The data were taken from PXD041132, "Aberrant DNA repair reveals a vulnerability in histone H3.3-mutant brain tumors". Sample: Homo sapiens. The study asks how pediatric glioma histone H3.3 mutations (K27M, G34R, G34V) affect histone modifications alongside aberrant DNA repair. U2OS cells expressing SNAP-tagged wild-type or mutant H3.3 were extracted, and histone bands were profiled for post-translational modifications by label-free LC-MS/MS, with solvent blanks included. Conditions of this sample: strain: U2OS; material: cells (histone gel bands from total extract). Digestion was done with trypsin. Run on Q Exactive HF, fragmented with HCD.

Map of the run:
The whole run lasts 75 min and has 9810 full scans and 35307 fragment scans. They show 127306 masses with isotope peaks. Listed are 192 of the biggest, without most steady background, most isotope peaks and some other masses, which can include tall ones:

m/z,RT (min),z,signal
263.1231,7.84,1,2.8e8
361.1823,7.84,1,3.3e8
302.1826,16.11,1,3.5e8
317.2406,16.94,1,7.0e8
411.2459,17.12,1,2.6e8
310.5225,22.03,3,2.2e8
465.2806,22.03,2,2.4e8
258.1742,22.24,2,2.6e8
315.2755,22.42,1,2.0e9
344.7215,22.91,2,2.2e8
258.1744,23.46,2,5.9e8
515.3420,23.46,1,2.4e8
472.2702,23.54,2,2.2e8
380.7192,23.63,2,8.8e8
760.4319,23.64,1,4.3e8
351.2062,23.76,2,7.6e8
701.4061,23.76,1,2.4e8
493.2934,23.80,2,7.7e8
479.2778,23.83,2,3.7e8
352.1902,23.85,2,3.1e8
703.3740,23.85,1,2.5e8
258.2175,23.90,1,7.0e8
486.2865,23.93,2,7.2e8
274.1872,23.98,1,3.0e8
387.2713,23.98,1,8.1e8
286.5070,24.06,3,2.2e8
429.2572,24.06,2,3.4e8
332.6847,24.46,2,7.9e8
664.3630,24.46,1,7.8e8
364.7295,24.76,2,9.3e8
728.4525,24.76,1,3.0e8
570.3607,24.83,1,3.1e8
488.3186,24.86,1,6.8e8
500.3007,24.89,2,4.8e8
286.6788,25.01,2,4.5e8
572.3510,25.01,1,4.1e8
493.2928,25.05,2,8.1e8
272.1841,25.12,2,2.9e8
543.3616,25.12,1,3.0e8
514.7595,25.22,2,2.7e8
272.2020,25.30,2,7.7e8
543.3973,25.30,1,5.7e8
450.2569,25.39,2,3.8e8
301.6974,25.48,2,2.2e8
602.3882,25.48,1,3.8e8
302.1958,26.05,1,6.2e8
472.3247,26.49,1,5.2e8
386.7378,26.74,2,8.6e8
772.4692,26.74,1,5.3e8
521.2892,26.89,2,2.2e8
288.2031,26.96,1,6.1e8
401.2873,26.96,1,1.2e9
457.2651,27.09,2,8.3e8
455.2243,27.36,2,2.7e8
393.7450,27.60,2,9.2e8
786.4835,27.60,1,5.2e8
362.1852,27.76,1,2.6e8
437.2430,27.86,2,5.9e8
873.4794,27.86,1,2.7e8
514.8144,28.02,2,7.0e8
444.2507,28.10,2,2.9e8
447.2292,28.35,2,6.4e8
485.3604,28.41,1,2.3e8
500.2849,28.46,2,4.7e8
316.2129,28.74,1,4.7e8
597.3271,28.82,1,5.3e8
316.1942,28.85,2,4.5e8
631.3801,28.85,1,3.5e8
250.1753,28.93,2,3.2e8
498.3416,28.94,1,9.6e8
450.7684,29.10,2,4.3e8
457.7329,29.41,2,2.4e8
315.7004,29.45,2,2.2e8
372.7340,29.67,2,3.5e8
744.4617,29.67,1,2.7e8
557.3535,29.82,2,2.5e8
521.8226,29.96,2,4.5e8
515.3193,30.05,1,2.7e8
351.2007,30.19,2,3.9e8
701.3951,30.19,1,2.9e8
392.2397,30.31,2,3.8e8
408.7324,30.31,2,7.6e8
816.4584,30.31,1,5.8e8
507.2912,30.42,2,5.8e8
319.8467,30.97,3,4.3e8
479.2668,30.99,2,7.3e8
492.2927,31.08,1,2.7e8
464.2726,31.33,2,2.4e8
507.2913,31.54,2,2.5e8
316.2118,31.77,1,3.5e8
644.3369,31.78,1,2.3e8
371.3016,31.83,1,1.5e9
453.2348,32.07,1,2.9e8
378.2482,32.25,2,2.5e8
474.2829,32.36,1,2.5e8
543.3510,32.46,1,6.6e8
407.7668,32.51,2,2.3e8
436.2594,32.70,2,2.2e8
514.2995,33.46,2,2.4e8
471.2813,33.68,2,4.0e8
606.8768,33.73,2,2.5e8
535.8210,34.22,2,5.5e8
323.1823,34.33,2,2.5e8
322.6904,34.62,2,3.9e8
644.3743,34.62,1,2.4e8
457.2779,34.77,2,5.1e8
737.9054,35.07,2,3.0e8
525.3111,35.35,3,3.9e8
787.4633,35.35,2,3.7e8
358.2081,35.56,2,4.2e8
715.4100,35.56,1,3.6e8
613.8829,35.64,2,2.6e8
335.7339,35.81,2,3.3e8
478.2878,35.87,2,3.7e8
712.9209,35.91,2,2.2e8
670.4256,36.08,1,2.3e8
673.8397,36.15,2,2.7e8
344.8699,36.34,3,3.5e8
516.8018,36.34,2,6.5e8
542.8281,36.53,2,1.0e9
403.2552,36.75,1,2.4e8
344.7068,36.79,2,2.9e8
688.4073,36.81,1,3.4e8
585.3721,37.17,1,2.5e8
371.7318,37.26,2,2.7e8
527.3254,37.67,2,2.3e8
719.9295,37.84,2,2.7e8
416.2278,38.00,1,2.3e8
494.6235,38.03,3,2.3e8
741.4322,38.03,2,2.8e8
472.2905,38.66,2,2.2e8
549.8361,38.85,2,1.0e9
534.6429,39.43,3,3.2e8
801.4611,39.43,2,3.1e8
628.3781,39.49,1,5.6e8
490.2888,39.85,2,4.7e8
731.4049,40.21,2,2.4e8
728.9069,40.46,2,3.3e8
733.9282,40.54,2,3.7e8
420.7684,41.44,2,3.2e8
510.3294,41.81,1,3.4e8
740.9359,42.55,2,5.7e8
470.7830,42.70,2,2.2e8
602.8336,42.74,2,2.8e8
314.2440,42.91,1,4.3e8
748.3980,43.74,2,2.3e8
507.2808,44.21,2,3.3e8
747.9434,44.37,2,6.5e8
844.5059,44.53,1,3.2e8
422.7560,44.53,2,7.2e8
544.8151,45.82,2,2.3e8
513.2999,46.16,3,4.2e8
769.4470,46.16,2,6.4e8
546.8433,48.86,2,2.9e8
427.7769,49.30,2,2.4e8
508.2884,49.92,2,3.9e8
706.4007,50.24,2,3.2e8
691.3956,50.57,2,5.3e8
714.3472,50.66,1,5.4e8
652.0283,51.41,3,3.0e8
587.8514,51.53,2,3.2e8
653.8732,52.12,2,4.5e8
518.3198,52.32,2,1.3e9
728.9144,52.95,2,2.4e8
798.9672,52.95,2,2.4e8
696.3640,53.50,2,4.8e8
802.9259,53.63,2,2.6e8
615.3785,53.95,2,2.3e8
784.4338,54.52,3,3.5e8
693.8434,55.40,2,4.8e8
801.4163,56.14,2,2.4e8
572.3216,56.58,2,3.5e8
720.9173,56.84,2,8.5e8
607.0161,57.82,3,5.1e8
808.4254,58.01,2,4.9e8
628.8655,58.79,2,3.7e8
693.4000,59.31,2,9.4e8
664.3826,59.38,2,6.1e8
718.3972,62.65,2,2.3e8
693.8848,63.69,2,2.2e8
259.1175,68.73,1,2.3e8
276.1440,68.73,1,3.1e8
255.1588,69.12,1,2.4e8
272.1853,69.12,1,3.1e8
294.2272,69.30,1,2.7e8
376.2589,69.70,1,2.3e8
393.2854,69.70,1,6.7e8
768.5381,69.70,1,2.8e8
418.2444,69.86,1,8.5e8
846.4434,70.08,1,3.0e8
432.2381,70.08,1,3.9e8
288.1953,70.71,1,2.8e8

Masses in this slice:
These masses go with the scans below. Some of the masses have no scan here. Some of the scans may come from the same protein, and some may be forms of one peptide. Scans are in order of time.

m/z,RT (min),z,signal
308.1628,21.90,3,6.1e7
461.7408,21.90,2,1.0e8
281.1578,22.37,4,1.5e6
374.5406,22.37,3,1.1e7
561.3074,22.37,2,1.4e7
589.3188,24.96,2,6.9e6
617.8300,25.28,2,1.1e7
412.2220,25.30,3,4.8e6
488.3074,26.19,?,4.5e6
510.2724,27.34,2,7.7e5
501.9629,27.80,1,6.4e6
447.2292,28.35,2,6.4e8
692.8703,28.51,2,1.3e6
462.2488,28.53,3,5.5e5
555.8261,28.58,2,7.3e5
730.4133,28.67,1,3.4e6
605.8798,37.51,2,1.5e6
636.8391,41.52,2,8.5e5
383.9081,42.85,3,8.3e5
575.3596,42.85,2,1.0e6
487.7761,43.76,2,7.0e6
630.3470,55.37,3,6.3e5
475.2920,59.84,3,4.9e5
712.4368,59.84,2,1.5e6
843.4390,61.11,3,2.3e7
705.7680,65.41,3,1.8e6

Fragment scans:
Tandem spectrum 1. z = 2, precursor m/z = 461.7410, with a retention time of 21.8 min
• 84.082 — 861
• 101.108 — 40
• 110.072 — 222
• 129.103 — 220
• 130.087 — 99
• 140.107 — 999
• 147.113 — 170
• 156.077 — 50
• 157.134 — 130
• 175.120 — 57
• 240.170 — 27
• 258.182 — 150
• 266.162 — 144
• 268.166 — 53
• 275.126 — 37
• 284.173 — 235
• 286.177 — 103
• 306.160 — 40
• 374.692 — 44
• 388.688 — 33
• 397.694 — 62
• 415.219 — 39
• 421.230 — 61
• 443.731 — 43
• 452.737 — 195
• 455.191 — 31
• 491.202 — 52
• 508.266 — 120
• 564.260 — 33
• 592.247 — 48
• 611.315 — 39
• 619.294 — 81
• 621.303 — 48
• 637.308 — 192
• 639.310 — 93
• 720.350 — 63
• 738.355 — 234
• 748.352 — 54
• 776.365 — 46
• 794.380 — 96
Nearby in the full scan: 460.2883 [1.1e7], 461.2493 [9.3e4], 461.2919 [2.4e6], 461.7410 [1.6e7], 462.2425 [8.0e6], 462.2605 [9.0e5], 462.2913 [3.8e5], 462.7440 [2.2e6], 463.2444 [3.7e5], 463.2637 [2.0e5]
Suggested sequence: K[Propionyl]TESHHK
Chance of being right: 80%
Close rivals: [Propionyl]-KTESHHK (prob. 10%)
The fragments leave the site open.
From: Histone H2A type 2-A (H2AC18, Q6FI13) (or a close relative)
Fragment annotation under the best match: 84.082: imm K-NH3 | 284.173: y2 | 738.355: y6 | 110.072: imm H | 129.103: y1-H2O | 452.737: parent-H2O++ | 637.308: y5 | 147.113: y1 | 258.182: a2 | 266.162: y2-H2O | 157.134: a1 | 508.266: y4 | 286.177: b2 | 130.087: y1-NH3 | 639.310: b5 | 619.294: y5-H2O | 720.350: y6-H2O | 421.230: y3 | 268.166: b2-H2O | 491.202: int. ESHH | 621.303: b5-H2O | 776.365: b6 | 101.108: imm K | 611.315: a5 | 415.219: b3 | 275.126: int. HH | 388.688: b6++ | 455.191: int. TESH

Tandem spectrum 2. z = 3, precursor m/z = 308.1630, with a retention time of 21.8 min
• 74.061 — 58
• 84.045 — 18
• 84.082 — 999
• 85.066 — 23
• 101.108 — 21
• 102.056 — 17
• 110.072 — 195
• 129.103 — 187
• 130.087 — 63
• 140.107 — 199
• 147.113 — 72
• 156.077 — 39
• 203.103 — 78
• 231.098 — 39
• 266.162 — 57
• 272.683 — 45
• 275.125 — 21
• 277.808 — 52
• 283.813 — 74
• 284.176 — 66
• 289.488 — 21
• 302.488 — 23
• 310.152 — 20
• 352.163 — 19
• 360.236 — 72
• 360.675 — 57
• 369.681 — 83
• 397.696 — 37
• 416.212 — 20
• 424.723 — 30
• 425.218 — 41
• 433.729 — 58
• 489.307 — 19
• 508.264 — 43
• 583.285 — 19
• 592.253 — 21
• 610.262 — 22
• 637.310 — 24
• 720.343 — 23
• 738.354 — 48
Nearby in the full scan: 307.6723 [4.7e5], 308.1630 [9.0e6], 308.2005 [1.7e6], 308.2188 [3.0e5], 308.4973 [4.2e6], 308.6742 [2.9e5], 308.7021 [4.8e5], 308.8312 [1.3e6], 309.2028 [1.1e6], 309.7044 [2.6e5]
Suggested sequence: K[Propionyl]TESHHK
Chance of being right: 85%
Close rivals: [Propionyl]-KTESHHK (prob. 5%)
The fragments leave the site open.
From: Histone H2A type 2-A (H2AC18, Q6FI13) (or a close relative)
Fragment annotation under the best match: 84.082: imm K-NH3 | 110.072: imm H | 129.103: y1-H2O | 369.681: y6++ | 147.113: y1 | 284.176: y2 | 130.087: y1-NH3 | 74.061: y1++ | 266.162: y2-H2O | 360.675: y6-H2O++ | 738.354: y6 | 508.264: y4 | 637.310: y5 | 720.343: y6-H2O | 302.488: parent-NH3+++ | 101.108: imm K | 310.152: y5-H2O++ | 84.045: imm E-H2O | 102.056: imm E

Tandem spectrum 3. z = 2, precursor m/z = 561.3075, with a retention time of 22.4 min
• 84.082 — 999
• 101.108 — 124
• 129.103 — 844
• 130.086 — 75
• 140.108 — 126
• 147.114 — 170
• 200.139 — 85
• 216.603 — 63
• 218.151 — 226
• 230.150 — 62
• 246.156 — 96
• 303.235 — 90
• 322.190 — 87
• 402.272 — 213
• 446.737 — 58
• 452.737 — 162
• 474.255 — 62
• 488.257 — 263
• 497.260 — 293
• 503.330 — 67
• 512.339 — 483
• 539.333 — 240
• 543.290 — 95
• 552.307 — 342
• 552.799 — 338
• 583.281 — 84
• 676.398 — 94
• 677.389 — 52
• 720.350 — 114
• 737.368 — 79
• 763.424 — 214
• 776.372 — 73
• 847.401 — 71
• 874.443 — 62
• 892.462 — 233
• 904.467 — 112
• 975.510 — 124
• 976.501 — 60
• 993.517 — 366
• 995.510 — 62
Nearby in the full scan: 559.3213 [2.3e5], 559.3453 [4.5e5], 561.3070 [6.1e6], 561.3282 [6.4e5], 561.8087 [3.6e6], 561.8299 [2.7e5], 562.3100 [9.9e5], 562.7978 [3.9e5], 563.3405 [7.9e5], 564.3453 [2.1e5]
Suggested sequence: KTESHHK[Propionyl]AK
Chance of being right: 90%
Close rivals: none in contention
From: Histone H2A type 2-A (H2AC18, Q6FI13) (or a close relative)
Fragment annotation: 84.082: imm K-NH3 | 129.103: y1-H2O | 993.517: y8 | 552.307: parent-H2O++ | 552.799: parent-NH3++ | 497.260: y8++ | 488.257: b8++ | 539.333: y4 | 892.462: y7 | 218.151: y2 | 763.424: y6 | 402.272: y3 | 147.114: y1 | 452.737: b7++ | 101.108: a1 | 975.510: b8 | 720.350: b6 | 904.467: b7 | 676.398: y5 | 322.190: int. HK[Propionyl] | 200.139: y2-H2O | 583.281: b5 | 130.086: y1-NH3 | 230.150: b2 | 976.501: y8-NH3 | 446.737: y7++

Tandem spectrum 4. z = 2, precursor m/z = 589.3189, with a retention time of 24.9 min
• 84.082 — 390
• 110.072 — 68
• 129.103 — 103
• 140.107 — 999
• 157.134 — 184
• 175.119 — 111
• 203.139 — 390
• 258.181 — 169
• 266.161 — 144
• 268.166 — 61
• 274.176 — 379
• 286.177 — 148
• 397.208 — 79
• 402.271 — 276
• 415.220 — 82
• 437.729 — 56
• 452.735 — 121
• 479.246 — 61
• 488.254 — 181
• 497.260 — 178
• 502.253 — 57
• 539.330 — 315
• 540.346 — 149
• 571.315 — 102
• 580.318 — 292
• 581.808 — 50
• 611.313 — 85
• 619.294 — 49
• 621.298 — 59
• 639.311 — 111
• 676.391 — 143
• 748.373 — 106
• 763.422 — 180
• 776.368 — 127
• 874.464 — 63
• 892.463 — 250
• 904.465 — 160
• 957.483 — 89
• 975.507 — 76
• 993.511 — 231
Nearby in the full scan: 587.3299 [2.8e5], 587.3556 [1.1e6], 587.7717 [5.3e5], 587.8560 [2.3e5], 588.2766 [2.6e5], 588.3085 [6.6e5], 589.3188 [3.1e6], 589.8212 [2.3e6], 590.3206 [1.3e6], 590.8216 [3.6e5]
Suggested sequence: unassigned

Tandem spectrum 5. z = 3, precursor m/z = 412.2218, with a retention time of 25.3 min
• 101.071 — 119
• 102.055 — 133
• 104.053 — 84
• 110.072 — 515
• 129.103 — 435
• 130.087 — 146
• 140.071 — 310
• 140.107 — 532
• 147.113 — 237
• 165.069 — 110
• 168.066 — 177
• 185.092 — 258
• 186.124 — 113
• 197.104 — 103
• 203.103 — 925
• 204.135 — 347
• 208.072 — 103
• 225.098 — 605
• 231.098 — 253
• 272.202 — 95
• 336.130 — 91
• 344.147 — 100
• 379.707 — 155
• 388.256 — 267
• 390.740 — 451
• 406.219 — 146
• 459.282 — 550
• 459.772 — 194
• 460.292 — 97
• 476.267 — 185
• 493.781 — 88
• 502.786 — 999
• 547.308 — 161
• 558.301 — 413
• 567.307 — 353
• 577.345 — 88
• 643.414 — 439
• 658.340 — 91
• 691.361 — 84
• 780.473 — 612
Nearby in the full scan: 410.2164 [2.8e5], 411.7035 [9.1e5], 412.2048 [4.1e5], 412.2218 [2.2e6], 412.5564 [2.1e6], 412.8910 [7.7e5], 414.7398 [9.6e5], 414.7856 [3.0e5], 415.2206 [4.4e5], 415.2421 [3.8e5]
Suggested sequence: TESHHK[Propionyl]AK[Propionyl]GK
Chance of being right: 90%
Close rivals: none in contention
From: Histone H2A type 2-A (H2AC18, Q6FI13) (or a close relative)
Fragment annotation: 502.786: y8++ | 203.103: a2 | 780.473: y6 | 225.098: int. SH | 110.072: imm H | 390.740: y6++ | 643.414: y5 | 129.103: y1-H2O | 558.301: y9-H2O++ | 567.307: y9++ | 204.135: y2 | 388.256: y3 | 231.098: b2 | 147.113: y1 | 406.219: parent-H2O+++ | 130.087: y1-NH3 | 102.055: imm E | 186.124: y2-H2O | 197.104: int. SH-CO | 577.345: int. HK[Propionyl]AK[Propionyl] | 493.781: y8-H2O++

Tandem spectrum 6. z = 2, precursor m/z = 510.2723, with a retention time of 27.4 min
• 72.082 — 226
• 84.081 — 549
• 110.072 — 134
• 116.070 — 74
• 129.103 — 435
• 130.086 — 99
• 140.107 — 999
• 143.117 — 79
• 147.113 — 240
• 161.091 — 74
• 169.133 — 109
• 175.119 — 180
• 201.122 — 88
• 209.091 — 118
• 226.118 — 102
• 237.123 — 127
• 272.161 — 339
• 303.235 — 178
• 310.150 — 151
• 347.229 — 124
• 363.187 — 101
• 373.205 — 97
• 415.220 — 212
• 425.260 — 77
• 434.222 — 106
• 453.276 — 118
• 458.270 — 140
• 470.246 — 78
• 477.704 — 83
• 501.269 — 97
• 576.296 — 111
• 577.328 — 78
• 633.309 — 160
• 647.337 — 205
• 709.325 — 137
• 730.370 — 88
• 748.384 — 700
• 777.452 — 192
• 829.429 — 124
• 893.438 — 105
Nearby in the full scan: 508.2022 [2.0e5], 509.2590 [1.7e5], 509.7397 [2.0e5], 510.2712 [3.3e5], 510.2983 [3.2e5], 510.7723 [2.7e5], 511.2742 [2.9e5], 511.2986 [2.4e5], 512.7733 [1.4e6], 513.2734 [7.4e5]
Suggested sequence: SK[Propionyl]TAAAASEK
Chance of being right: 90%
Close rivals: none in contention
From: Leydig cell tumor 10 kDa protein homolog (C19orf53, Q9UNZ5)
Fragment annotation: 748.384: y8 | 84.081: imm K-NH3 | 129.103: y1-H2O | 272.161: b2 | 147.113: y1 | 647.337: y7 | 576.296: y6 | 434.222: y4 | 363.187: y3 | 130.086: y1-NH3 | 373.205: b3 | 501.269: parent-H2O++ | 730.370: y8-H2O

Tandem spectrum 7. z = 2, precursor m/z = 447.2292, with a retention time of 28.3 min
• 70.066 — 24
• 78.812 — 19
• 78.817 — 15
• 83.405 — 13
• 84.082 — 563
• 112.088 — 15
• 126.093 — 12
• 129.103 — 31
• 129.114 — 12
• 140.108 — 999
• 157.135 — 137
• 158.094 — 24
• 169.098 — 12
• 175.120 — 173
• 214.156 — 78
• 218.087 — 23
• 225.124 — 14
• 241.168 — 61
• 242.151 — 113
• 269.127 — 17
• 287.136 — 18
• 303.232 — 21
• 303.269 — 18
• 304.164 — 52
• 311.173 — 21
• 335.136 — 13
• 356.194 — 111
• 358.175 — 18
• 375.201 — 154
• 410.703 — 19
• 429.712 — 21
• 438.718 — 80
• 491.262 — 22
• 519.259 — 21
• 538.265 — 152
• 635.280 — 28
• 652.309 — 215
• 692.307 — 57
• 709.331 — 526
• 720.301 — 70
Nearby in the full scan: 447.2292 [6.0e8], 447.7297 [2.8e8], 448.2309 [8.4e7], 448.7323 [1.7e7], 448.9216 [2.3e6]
Suggested sequence: K[Propionyl]GNYAER
Chance of being right: 60%
Close rivals: [Propionyl]-KGNYAER (prob. 30%)
The fragments leave the site open.
From: Histone H2A type 2-A (H2AC18, Q6FI13) (or a close relative)
Fragment annotation under the best match: 709.331: y6 | 652.309: y5 | 175.120: y1 | 375.201: y3 | 538.265: y4 | 157.135: a1 | 242.151: b2 | 356.194: b3 | 438.718: parent-NH3++ | 214.156: a2 | 692.307: y6-NH3 | 304.164: y2 | 635.280: y5-NH3 | 158.094: y1-NH3 | 491.262: a4 | 519.259: b4 | 287.136: y2-NH3 | 358.175: y3-NH3 | 112.088: imm R-NH3 | 225.124: b2-NH3 | 335.136: int. GNY | 129.114: imm R

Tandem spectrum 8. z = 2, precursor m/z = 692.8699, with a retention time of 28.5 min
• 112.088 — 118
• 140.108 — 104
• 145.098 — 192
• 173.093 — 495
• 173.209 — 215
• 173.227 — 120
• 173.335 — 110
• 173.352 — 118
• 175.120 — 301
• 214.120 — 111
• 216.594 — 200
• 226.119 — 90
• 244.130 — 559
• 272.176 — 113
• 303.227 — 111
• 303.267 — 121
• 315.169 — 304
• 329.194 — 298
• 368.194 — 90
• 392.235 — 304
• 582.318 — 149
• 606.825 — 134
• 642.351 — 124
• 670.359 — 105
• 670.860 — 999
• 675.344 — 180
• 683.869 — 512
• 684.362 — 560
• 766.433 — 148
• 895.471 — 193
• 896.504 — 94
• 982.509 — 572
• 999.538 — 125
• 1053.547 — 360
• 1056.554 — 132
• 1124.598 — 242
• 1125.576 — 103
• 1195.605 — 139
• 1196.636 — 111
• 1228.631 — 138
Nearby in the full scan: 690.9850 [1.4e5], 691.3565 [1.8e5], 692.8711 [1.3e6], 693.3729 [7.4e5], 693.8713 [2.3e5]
Suggested sequence: TAAAASEK[Propionyl]NRGPR
Chance of being right: 90%
Close rivals: none in contention
From: Leydig cell tumor 10 kDa protein homolog (C19orf53, Q9UNZ5)
Fragment annotation: 982.509: y8-NH3 | 684.362: parent-NH3++ | 244.130: b3 | 683.869: parent-H2O++ | 173.093: b2 | 1053.547: y9-NH3 | 392.235: y6++ | 315.169: b4 | 175.120: y1 | 329.194: y3 | 1124.598: y10-NH3 | 895.471: y7-NH3 | 145.098: a2 | 582.318: y5-NH3 | 766.433: y6-NH3 | 606.825: y11++ | 1056.554: b10 | 999.538: y8 | 642.351: y12++ | 112.088: imm R-NH3 | 272.176: y2 | 214.120: int. AAA | 226.119: b3-H2O | 368.194: b5-H2O

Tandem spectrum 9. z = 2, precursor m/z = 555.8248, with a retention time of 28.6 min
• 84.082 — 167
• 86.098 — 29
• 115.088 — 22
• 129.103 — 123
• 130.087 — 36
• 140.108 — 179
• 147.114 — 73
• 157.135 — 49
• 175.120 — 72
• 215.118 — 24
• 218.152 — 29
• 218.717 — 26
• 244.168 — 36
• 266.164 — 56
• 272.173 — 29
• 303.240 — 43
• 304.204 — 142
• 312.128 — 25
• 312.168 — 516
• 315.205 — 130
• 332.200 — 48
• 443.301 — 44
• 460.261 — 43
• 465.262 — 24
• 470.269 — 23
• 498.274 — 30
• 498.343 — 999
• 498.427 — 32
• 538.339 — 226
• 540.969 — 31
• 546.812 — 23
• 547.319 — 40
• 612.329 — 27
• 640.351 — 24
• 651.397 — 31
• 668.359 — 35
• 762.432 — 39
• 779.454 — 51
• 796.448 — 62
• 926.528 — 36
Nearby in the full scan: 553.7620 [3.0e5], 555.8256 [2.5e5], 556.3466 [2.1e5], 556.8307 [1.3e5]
Suggested sequence: K[Propionyl]FQAHKPAK
Chance of being right: 90%
Close rivals: none in contention
From: Leydig cell tumor 10 kDa protein homolog (C19orf53, Q9UNZ5)
Fragment annotation: 84.082: imm K-NH3 | 304.204: a2 | 315.205: y3 | 129.103: y1-H2O | 147.114: y1 | 796.448: b6 | 779.454: y7 | 157.135: a1 | 332.200: b2 | 443.301: y4 | 460.261: b3 | 547.319: parent-NH3++ | 762.432: y7-NH3 | 130.087: y1-NH3 | 926.528: y8 | 668.359: b5 | 651.397: y6 | 218.152: y2 | 465.262: int. QAHK

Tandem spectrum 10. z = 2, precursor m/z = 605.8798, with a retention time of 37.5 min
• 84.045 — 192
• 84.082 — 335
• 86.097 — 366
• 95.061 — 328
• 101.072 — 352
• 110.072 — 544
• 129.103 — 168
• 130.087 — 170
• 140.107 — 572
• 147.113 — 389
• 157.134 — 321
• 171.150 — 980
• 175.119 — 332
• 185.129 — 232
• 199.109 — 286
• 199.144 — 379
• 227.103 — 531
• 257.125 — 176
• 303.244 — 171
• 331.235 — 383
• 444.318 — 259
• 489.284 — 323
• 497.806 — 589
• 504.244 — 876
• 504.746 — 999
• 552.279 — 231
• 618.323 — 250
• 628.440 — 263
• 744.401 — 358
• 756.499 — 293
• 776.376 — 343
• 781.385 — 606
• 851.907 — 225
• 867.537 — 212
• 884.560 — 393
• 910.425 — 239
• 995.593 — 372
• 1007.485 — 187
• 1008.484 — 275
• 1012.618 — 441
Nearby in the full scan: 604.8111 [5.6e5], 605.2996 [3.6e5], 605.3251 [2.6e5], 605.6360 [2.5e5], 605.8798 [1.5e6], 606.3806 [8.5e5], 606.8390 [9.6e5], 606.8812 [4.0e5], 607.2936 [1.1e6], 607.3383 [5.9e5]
Suggested sequence: VVQQQK[Propionyl]LK[Propionyl]K
Chance of being right: 90%
Close rivals: none in contention
From: Leydig cell tumor 10 kDa protein homolog (C19orf53, Q9UNZ5)
Fragment annotation: 171.150: a2 | 1012.618: y7 | 884.560: y6 | 147.113: y1 | 331.235: y2 | 199.144: b2 | 995.593: y7-NH3 | 86.097: imm L/I | 101.072: imm Q | 84.082: imm K-NH3 | 756.499: y5 | 628.440: y4 | 444.318: y3 | 867.537: y6-NH3 | 84.045: imm Q-NH3 | 130.087: y1-NH3 | 129.103: y1-H2O

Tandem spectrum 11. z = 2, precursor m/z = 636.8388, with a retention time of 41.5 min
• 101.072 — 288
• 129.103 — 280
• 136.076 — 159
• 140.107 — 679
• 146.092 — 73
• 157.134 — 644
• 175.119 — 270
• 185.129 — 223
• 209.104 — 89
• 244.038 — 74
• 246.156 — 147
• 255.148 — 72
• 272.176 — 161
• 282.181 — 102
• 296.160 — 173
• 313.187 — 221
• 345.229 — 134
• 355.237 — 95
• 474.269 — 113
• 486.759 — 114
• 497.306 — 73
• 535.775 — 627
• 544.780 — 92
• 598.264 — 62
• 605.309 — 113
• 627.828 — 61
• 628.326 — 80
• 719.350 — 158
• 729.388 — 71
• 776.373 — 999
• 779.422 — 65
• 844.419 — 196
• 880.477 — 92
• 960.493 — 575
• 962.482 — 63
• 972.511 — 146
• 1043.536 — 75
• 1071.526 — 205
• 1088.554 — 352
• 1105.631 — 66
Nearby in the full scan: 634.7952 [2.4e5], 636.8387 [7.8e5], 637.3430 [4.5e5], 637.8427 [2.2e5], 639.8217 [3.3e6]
Suggested sequence: AIQK[Propionyl]GNMEVAR
Chance of being right: 90%
Close rivals: none in contention
From: Charged multivesicular body protein 1b (CHMP1B, Q7LBR1)
Fragment annotation: 776.373: y7 | 157.134: a2 | 535.775: y9-H2O++ | 960.493: y8 | 1088.554: y9 | 101.072: imm Q | 175.119: y1 | 185.129: b2 | 313.187: b3 | 1071.526: y9-NH3 | 296.160: b3-NH3 | 719.350: y6 | 246.156: y2 | 345.229: y3 | 474.269: y4 | 605.309: y5 | 544.780: y9++ | 628.326: parent-NH3++ | 497.306: b4

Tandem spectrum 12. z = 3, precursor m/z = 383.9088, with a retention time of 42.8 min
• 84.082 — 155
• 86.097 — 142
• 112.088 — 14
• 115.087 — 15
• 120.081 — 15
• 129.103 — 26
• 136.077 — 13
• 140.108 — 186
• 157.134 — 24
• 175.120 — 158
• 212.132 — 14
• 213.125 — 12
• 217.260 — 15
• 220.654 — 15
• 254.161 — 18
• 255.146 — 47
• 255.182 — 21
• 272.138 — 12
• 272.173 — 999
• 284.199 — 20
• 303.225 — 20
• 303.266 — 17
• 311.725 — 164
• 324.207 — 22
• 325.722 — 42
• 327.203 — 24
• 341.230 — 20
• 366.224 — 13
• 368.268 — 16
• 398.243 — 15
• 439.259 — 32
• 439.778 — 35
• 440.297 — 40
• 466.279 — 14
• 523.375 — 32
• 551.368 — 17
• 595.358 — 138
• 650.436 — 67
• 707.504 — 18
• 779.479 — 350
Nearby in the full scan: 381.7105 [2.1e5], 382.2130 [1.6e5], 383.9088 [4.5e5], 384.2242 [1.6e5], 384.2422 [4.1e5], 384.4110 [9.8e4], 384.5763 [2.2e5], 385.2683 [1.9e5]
Suggested sequence: VK[Propionyl]RPLLDPR
Chance of being right: 85%
Close rivals: something else (prob. 15%)
From: NudC domain-containing protein 1 (NUDCD1, Q96RS6)
Fragment annotation: 272.173: y2 | 175.120: y1 | 86.097: imm L/I | 595.358: y5-H2O | 650.436: b5 | 255.146: y2-NH3 | 325.722: b5++ | 440.297: b3 | 439.778: b7++ | 439.259: int. PLLD | 341.230: int. K[Propionyl]R | 284.199: b2 | 254.161: y2-H2O | 551.368: int. K[Propionyl]RPL | 220.654: b3++ | 112.088: imm R-NH3

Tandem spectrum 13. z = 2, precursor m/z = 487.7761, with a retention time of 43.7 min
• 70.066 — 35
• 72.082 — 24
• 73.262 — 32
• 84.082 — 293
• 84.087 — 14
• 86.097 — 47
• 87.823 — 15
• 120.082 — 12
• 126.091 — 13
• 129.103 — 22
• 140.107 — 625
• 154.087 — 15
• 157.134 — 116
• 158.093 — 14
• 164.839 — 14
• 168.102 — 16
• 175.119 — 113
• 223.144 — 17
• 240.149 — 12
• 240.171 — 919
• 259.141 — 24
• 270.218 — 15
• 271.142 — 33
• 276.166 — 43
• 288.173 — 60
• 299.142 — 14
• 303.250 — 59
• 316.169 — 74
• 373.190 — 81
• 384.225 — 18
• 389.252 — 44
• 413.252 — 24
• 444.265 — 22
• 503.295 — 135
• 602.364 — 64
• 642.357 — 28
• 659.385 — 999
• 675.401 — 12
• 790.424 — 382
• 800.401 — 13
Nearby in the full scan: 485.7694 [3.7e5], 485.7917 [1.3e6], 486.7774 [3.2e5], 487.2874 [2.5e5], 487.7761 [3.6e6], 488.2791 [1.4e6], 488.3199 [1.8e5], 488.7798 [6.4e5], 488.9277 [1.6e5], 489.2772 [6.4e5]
Suggested sequence: [Acetyl]-MAKVNITR
Chance of being right: 90%
Close rivals: none in contention
From: WD and tetratricopeptide repeats protein 1 (WDTC1, Q8N5D0)
Fragment annotation: 84.082: imm K-NH3 | 503.295: y4 | 175.119: y1 | 373.190: b3 | 602.364: y5 | 86.097: imm L/I | 389.252: y3 | 276.166: y2 | 72.082: imm V | 259.141: y2-NH3 | 158.093: y1-NH3

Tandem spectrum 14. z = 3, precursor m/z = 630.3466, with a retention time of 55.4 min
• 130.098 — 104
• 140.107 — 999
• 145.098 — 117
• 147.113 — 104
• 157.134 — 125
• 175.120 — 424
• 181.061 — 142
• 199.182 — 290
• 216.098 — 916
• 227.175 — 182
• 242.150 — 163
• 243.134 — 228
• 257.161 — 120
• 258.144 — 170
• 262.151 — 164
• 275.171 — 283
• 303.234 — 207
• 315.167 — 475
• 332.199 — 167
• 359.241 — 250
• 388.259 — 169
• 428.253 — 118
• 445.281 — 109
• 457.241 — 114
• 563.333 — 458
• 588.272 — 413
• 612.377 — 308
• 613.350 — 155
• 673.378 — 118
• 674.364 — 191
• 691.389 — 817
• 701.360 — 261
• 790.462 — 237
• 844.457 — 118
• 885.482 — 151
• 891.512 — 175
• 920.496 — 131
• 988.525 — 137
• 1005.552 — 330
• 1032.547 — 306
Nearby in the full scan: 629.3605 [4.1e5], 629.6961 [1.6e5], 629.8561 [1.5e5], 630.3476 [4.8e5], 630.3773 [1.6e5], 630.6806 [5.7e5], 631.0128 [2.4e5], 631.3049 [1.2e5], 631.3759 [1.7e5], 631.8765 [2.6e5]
Suggested sequence: SQVISNAK[Propionyl]NTVQGFK[Propionyl]R
Chance of being right: 90%
Close rivals: none in contention
From: Heat shock 70 kDa protein 4 (HSPA4, P34932)
Fragment annotation: 216.098: b2 | 691.389: y5 | 315.167: b3 | 563.333: y4 | 175.120: y1 | 1005.552: y8 | 359.241: y2 | 790.462: y6 | 674.364: y5-NH3 | 891.512: y7 | 332.199: int. FK[Propionyl] | 988.525: y8-NH3 | 428.253: b4 | 457.241: int. SNAK[Propionyl]

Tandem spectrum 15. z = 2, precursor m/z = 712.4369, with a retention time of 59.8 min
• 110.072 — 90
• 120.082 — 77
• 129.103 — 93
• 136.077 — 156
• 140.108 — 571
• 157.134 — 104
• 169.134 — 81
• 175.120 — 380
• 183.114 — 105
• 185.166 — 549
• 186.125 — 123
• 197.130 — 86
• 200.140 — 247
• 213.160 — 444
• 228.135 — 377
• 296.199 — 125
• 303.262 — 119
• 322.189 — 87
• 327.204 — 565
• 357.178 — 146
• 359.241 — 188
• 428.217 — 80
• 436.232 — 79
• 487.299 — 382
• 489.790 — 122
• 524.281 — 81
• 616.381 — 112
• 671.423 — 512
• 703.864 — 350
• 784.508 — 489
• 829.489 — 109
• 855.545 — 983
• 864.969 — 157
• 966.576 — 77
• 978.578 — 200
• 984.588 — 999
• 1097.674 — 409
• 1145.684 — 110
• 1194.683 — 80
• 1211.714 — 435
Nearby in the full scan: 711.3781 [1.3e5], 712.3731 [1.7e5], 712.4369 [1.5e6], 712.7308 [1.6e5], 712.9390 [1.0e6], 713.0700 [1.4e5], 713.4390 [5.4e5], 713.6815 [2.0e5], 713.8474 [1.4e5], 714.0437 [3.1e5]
Suggested sequence: VLNLEALK[Propionyl]QK[Propionyl]R
Chance of being right: 90%
Close rivals: none in contention
From: DENN domain-containing protein 10 (DENND10, Q8TCE6) (or a close relative)
Fragment annotation: 984.588: y7 | 855.545: y6 | 327.204: b3 | 185.166: a2 | 671.423: y4 | 784.508: y5 | 213.160: b2 | 1211.714: y9 | 1097.674: y8 | 487.299: y3 | 175.120: y1 | 228.135: int. LN | 200.140: int. LN-CO | 359.241: y2 | 357.178: int. NLE | 616.381: b10-H2O++ | 428.217: int. NLEA | 1194.683: y9-NH3 | 966.576: y7-H2O

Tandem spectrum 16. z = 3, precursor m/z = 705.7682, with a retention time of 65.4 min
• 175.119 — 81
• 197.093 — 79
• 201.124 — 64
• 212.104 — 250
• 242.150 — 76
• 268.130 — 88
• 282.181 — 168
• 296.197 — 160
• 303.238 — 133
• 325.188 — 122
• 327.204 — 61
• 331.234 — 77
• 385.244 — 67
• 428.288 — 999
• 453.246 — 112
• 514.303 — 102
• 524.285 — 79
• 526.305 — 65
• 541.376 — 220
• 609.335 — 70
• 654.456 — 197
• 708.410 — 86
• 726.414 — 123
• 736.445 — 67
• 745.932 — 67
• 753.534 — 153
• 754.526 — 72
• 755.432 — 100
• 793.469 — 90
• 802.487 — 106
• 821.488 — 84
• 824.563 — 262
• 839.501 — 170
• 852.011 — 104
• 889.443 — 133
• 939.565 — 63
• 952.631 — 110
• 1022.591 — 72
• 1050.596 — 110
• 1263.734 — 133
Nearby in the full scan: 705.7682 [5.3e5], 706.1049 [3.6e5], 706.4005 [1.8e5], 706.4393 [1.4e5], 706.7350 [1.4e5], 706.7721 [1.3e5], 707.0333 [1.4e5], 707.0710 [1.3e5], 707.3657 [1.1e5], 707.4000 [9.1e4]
Suggested sequence: VTIAQGGVLPNIQAVLLPK[Propionyl]K
Chance of being right: 90%
Close rivals: none in contention
From: Histone H2A type 2-A (H2AC18, Q6FI13) (or a close relative)
Fragment annotation: 428.288: y3 | 824.563: y7 | 212.104: int. PN | 541.376: y4 | 654.456: y5 | 839.501: b9 | 282.181: int. PK[Propionyl] | 296.197: b3-H2O | 726.414: b8 | 325.188: int. LPN | 453.246: int. PNIQ | 1050.596: b11 | 708.410: b8-H2O | 821.488: b9-H2O | 524.285: int. PNIQA | 331.234: y2 | 242.150: int. IQ | 609.335: b7-H2O | 385.244: b4 | 201.124: b2 | 327.204: int. GGVL

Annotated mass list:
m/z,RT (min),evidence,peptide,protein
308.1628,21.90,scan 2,K[Propionyl]TESHHK (site uncertain),H2AC18 (or a close relative)
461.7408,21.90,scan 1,K[Propionyl]TESHHK (site uncertain),H2AC18 (or a close relative)
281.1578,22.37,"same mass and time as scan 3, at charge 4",KTESHHK[Propionyl]AK,H2AC18 (or a close relative)
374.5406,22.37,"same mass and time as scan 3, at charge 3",KTESHHK[Propionyl]AK,H2AC18 (or a close relative)
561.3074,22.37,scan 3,KTESHHK[Propionyl]AK,H2AC18 (or a close relative)
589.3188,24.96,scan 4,unlabelled,-
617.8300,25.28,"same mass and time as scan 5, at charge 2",TESHHK[Propionyl]AK[Propionyl]GK,H2AC18 (or a close relative)
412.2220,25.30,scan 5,TESHHK[Propionyl]AK[Propionyl]GK,H2AC18 (or a close relative)
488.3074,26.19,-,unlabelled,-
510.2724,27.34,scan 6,SK[Propionyl]TAAAASEK,C19orf53
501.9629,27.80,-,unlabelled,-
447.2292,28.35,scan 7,K[Propionyl]GNYAER (site uncertain),H2AC18 (or a close relative)
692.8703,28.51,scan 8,TAAAASEK[Propionyl]NRGPR,C19orf53
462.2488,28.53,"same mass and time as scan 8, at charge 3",TAAAASEK[Propionyl]NRGPR,C19orf53
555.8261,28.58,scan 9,K[Propionyl]FQAHKPAK,C19orf53
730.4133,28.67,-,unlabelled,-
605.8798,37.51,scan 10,VVQQQK[Propionyl]LK[Propionyl]K,C19orf53
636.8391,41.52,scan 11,AIQK[Propionyl]GNMEVAR,CHMP1B
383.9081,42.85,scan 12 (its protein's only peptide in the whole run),VK[Propionyl]RPLLDPR,NUDCD1 (rests on one peptide)
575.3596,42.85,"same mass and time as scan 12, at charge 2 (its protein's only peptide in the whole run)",VK[Propionyl]RPLLDPR,NUDCD1 (rests on one peptide)
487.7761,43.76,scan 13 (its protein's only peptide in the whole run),[Acetyl]-MAKVNITR,WDTC1 (rests on one peptide)
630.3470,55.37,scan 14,SQVISNAK[Propionyl]NTVQGFK[Propionyl]R,HSPA4
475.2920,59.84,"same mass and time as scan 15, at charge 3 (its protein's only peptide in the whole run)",VLNLEALK[Propionyl]QK[Propionyl]R,DENND10 (or a close relative) (rests on one peptide)
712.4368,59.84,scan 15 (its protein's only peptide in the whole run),VLNLEALK[Propionyl]QK[Propionyl]R,DENND10 (or a close relative) (rests on one peptide)
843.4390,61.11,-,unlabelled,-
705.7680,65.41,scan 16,VTIAQGGVLPNIQAVLLPK[Propionyl]K,H2AC18 (or a close relative)

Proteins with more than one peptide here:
- Scans 1, 2, 3, 5, 7 and 16: 5 peptides of Histone H2A type 2-A (H2AC18, Q6FI13). These scans cover residues 37-43 and 101-130 of its 130 residues. Each could also come from a close relative.
- Scans 6, 8, 9 and 10: 4 peptides of Leydig cell tumor 10 kDa protein homolog (C19orf53, Q9UNZ5). These scans cover residues 7-30 and 43-51 of its 99 residues.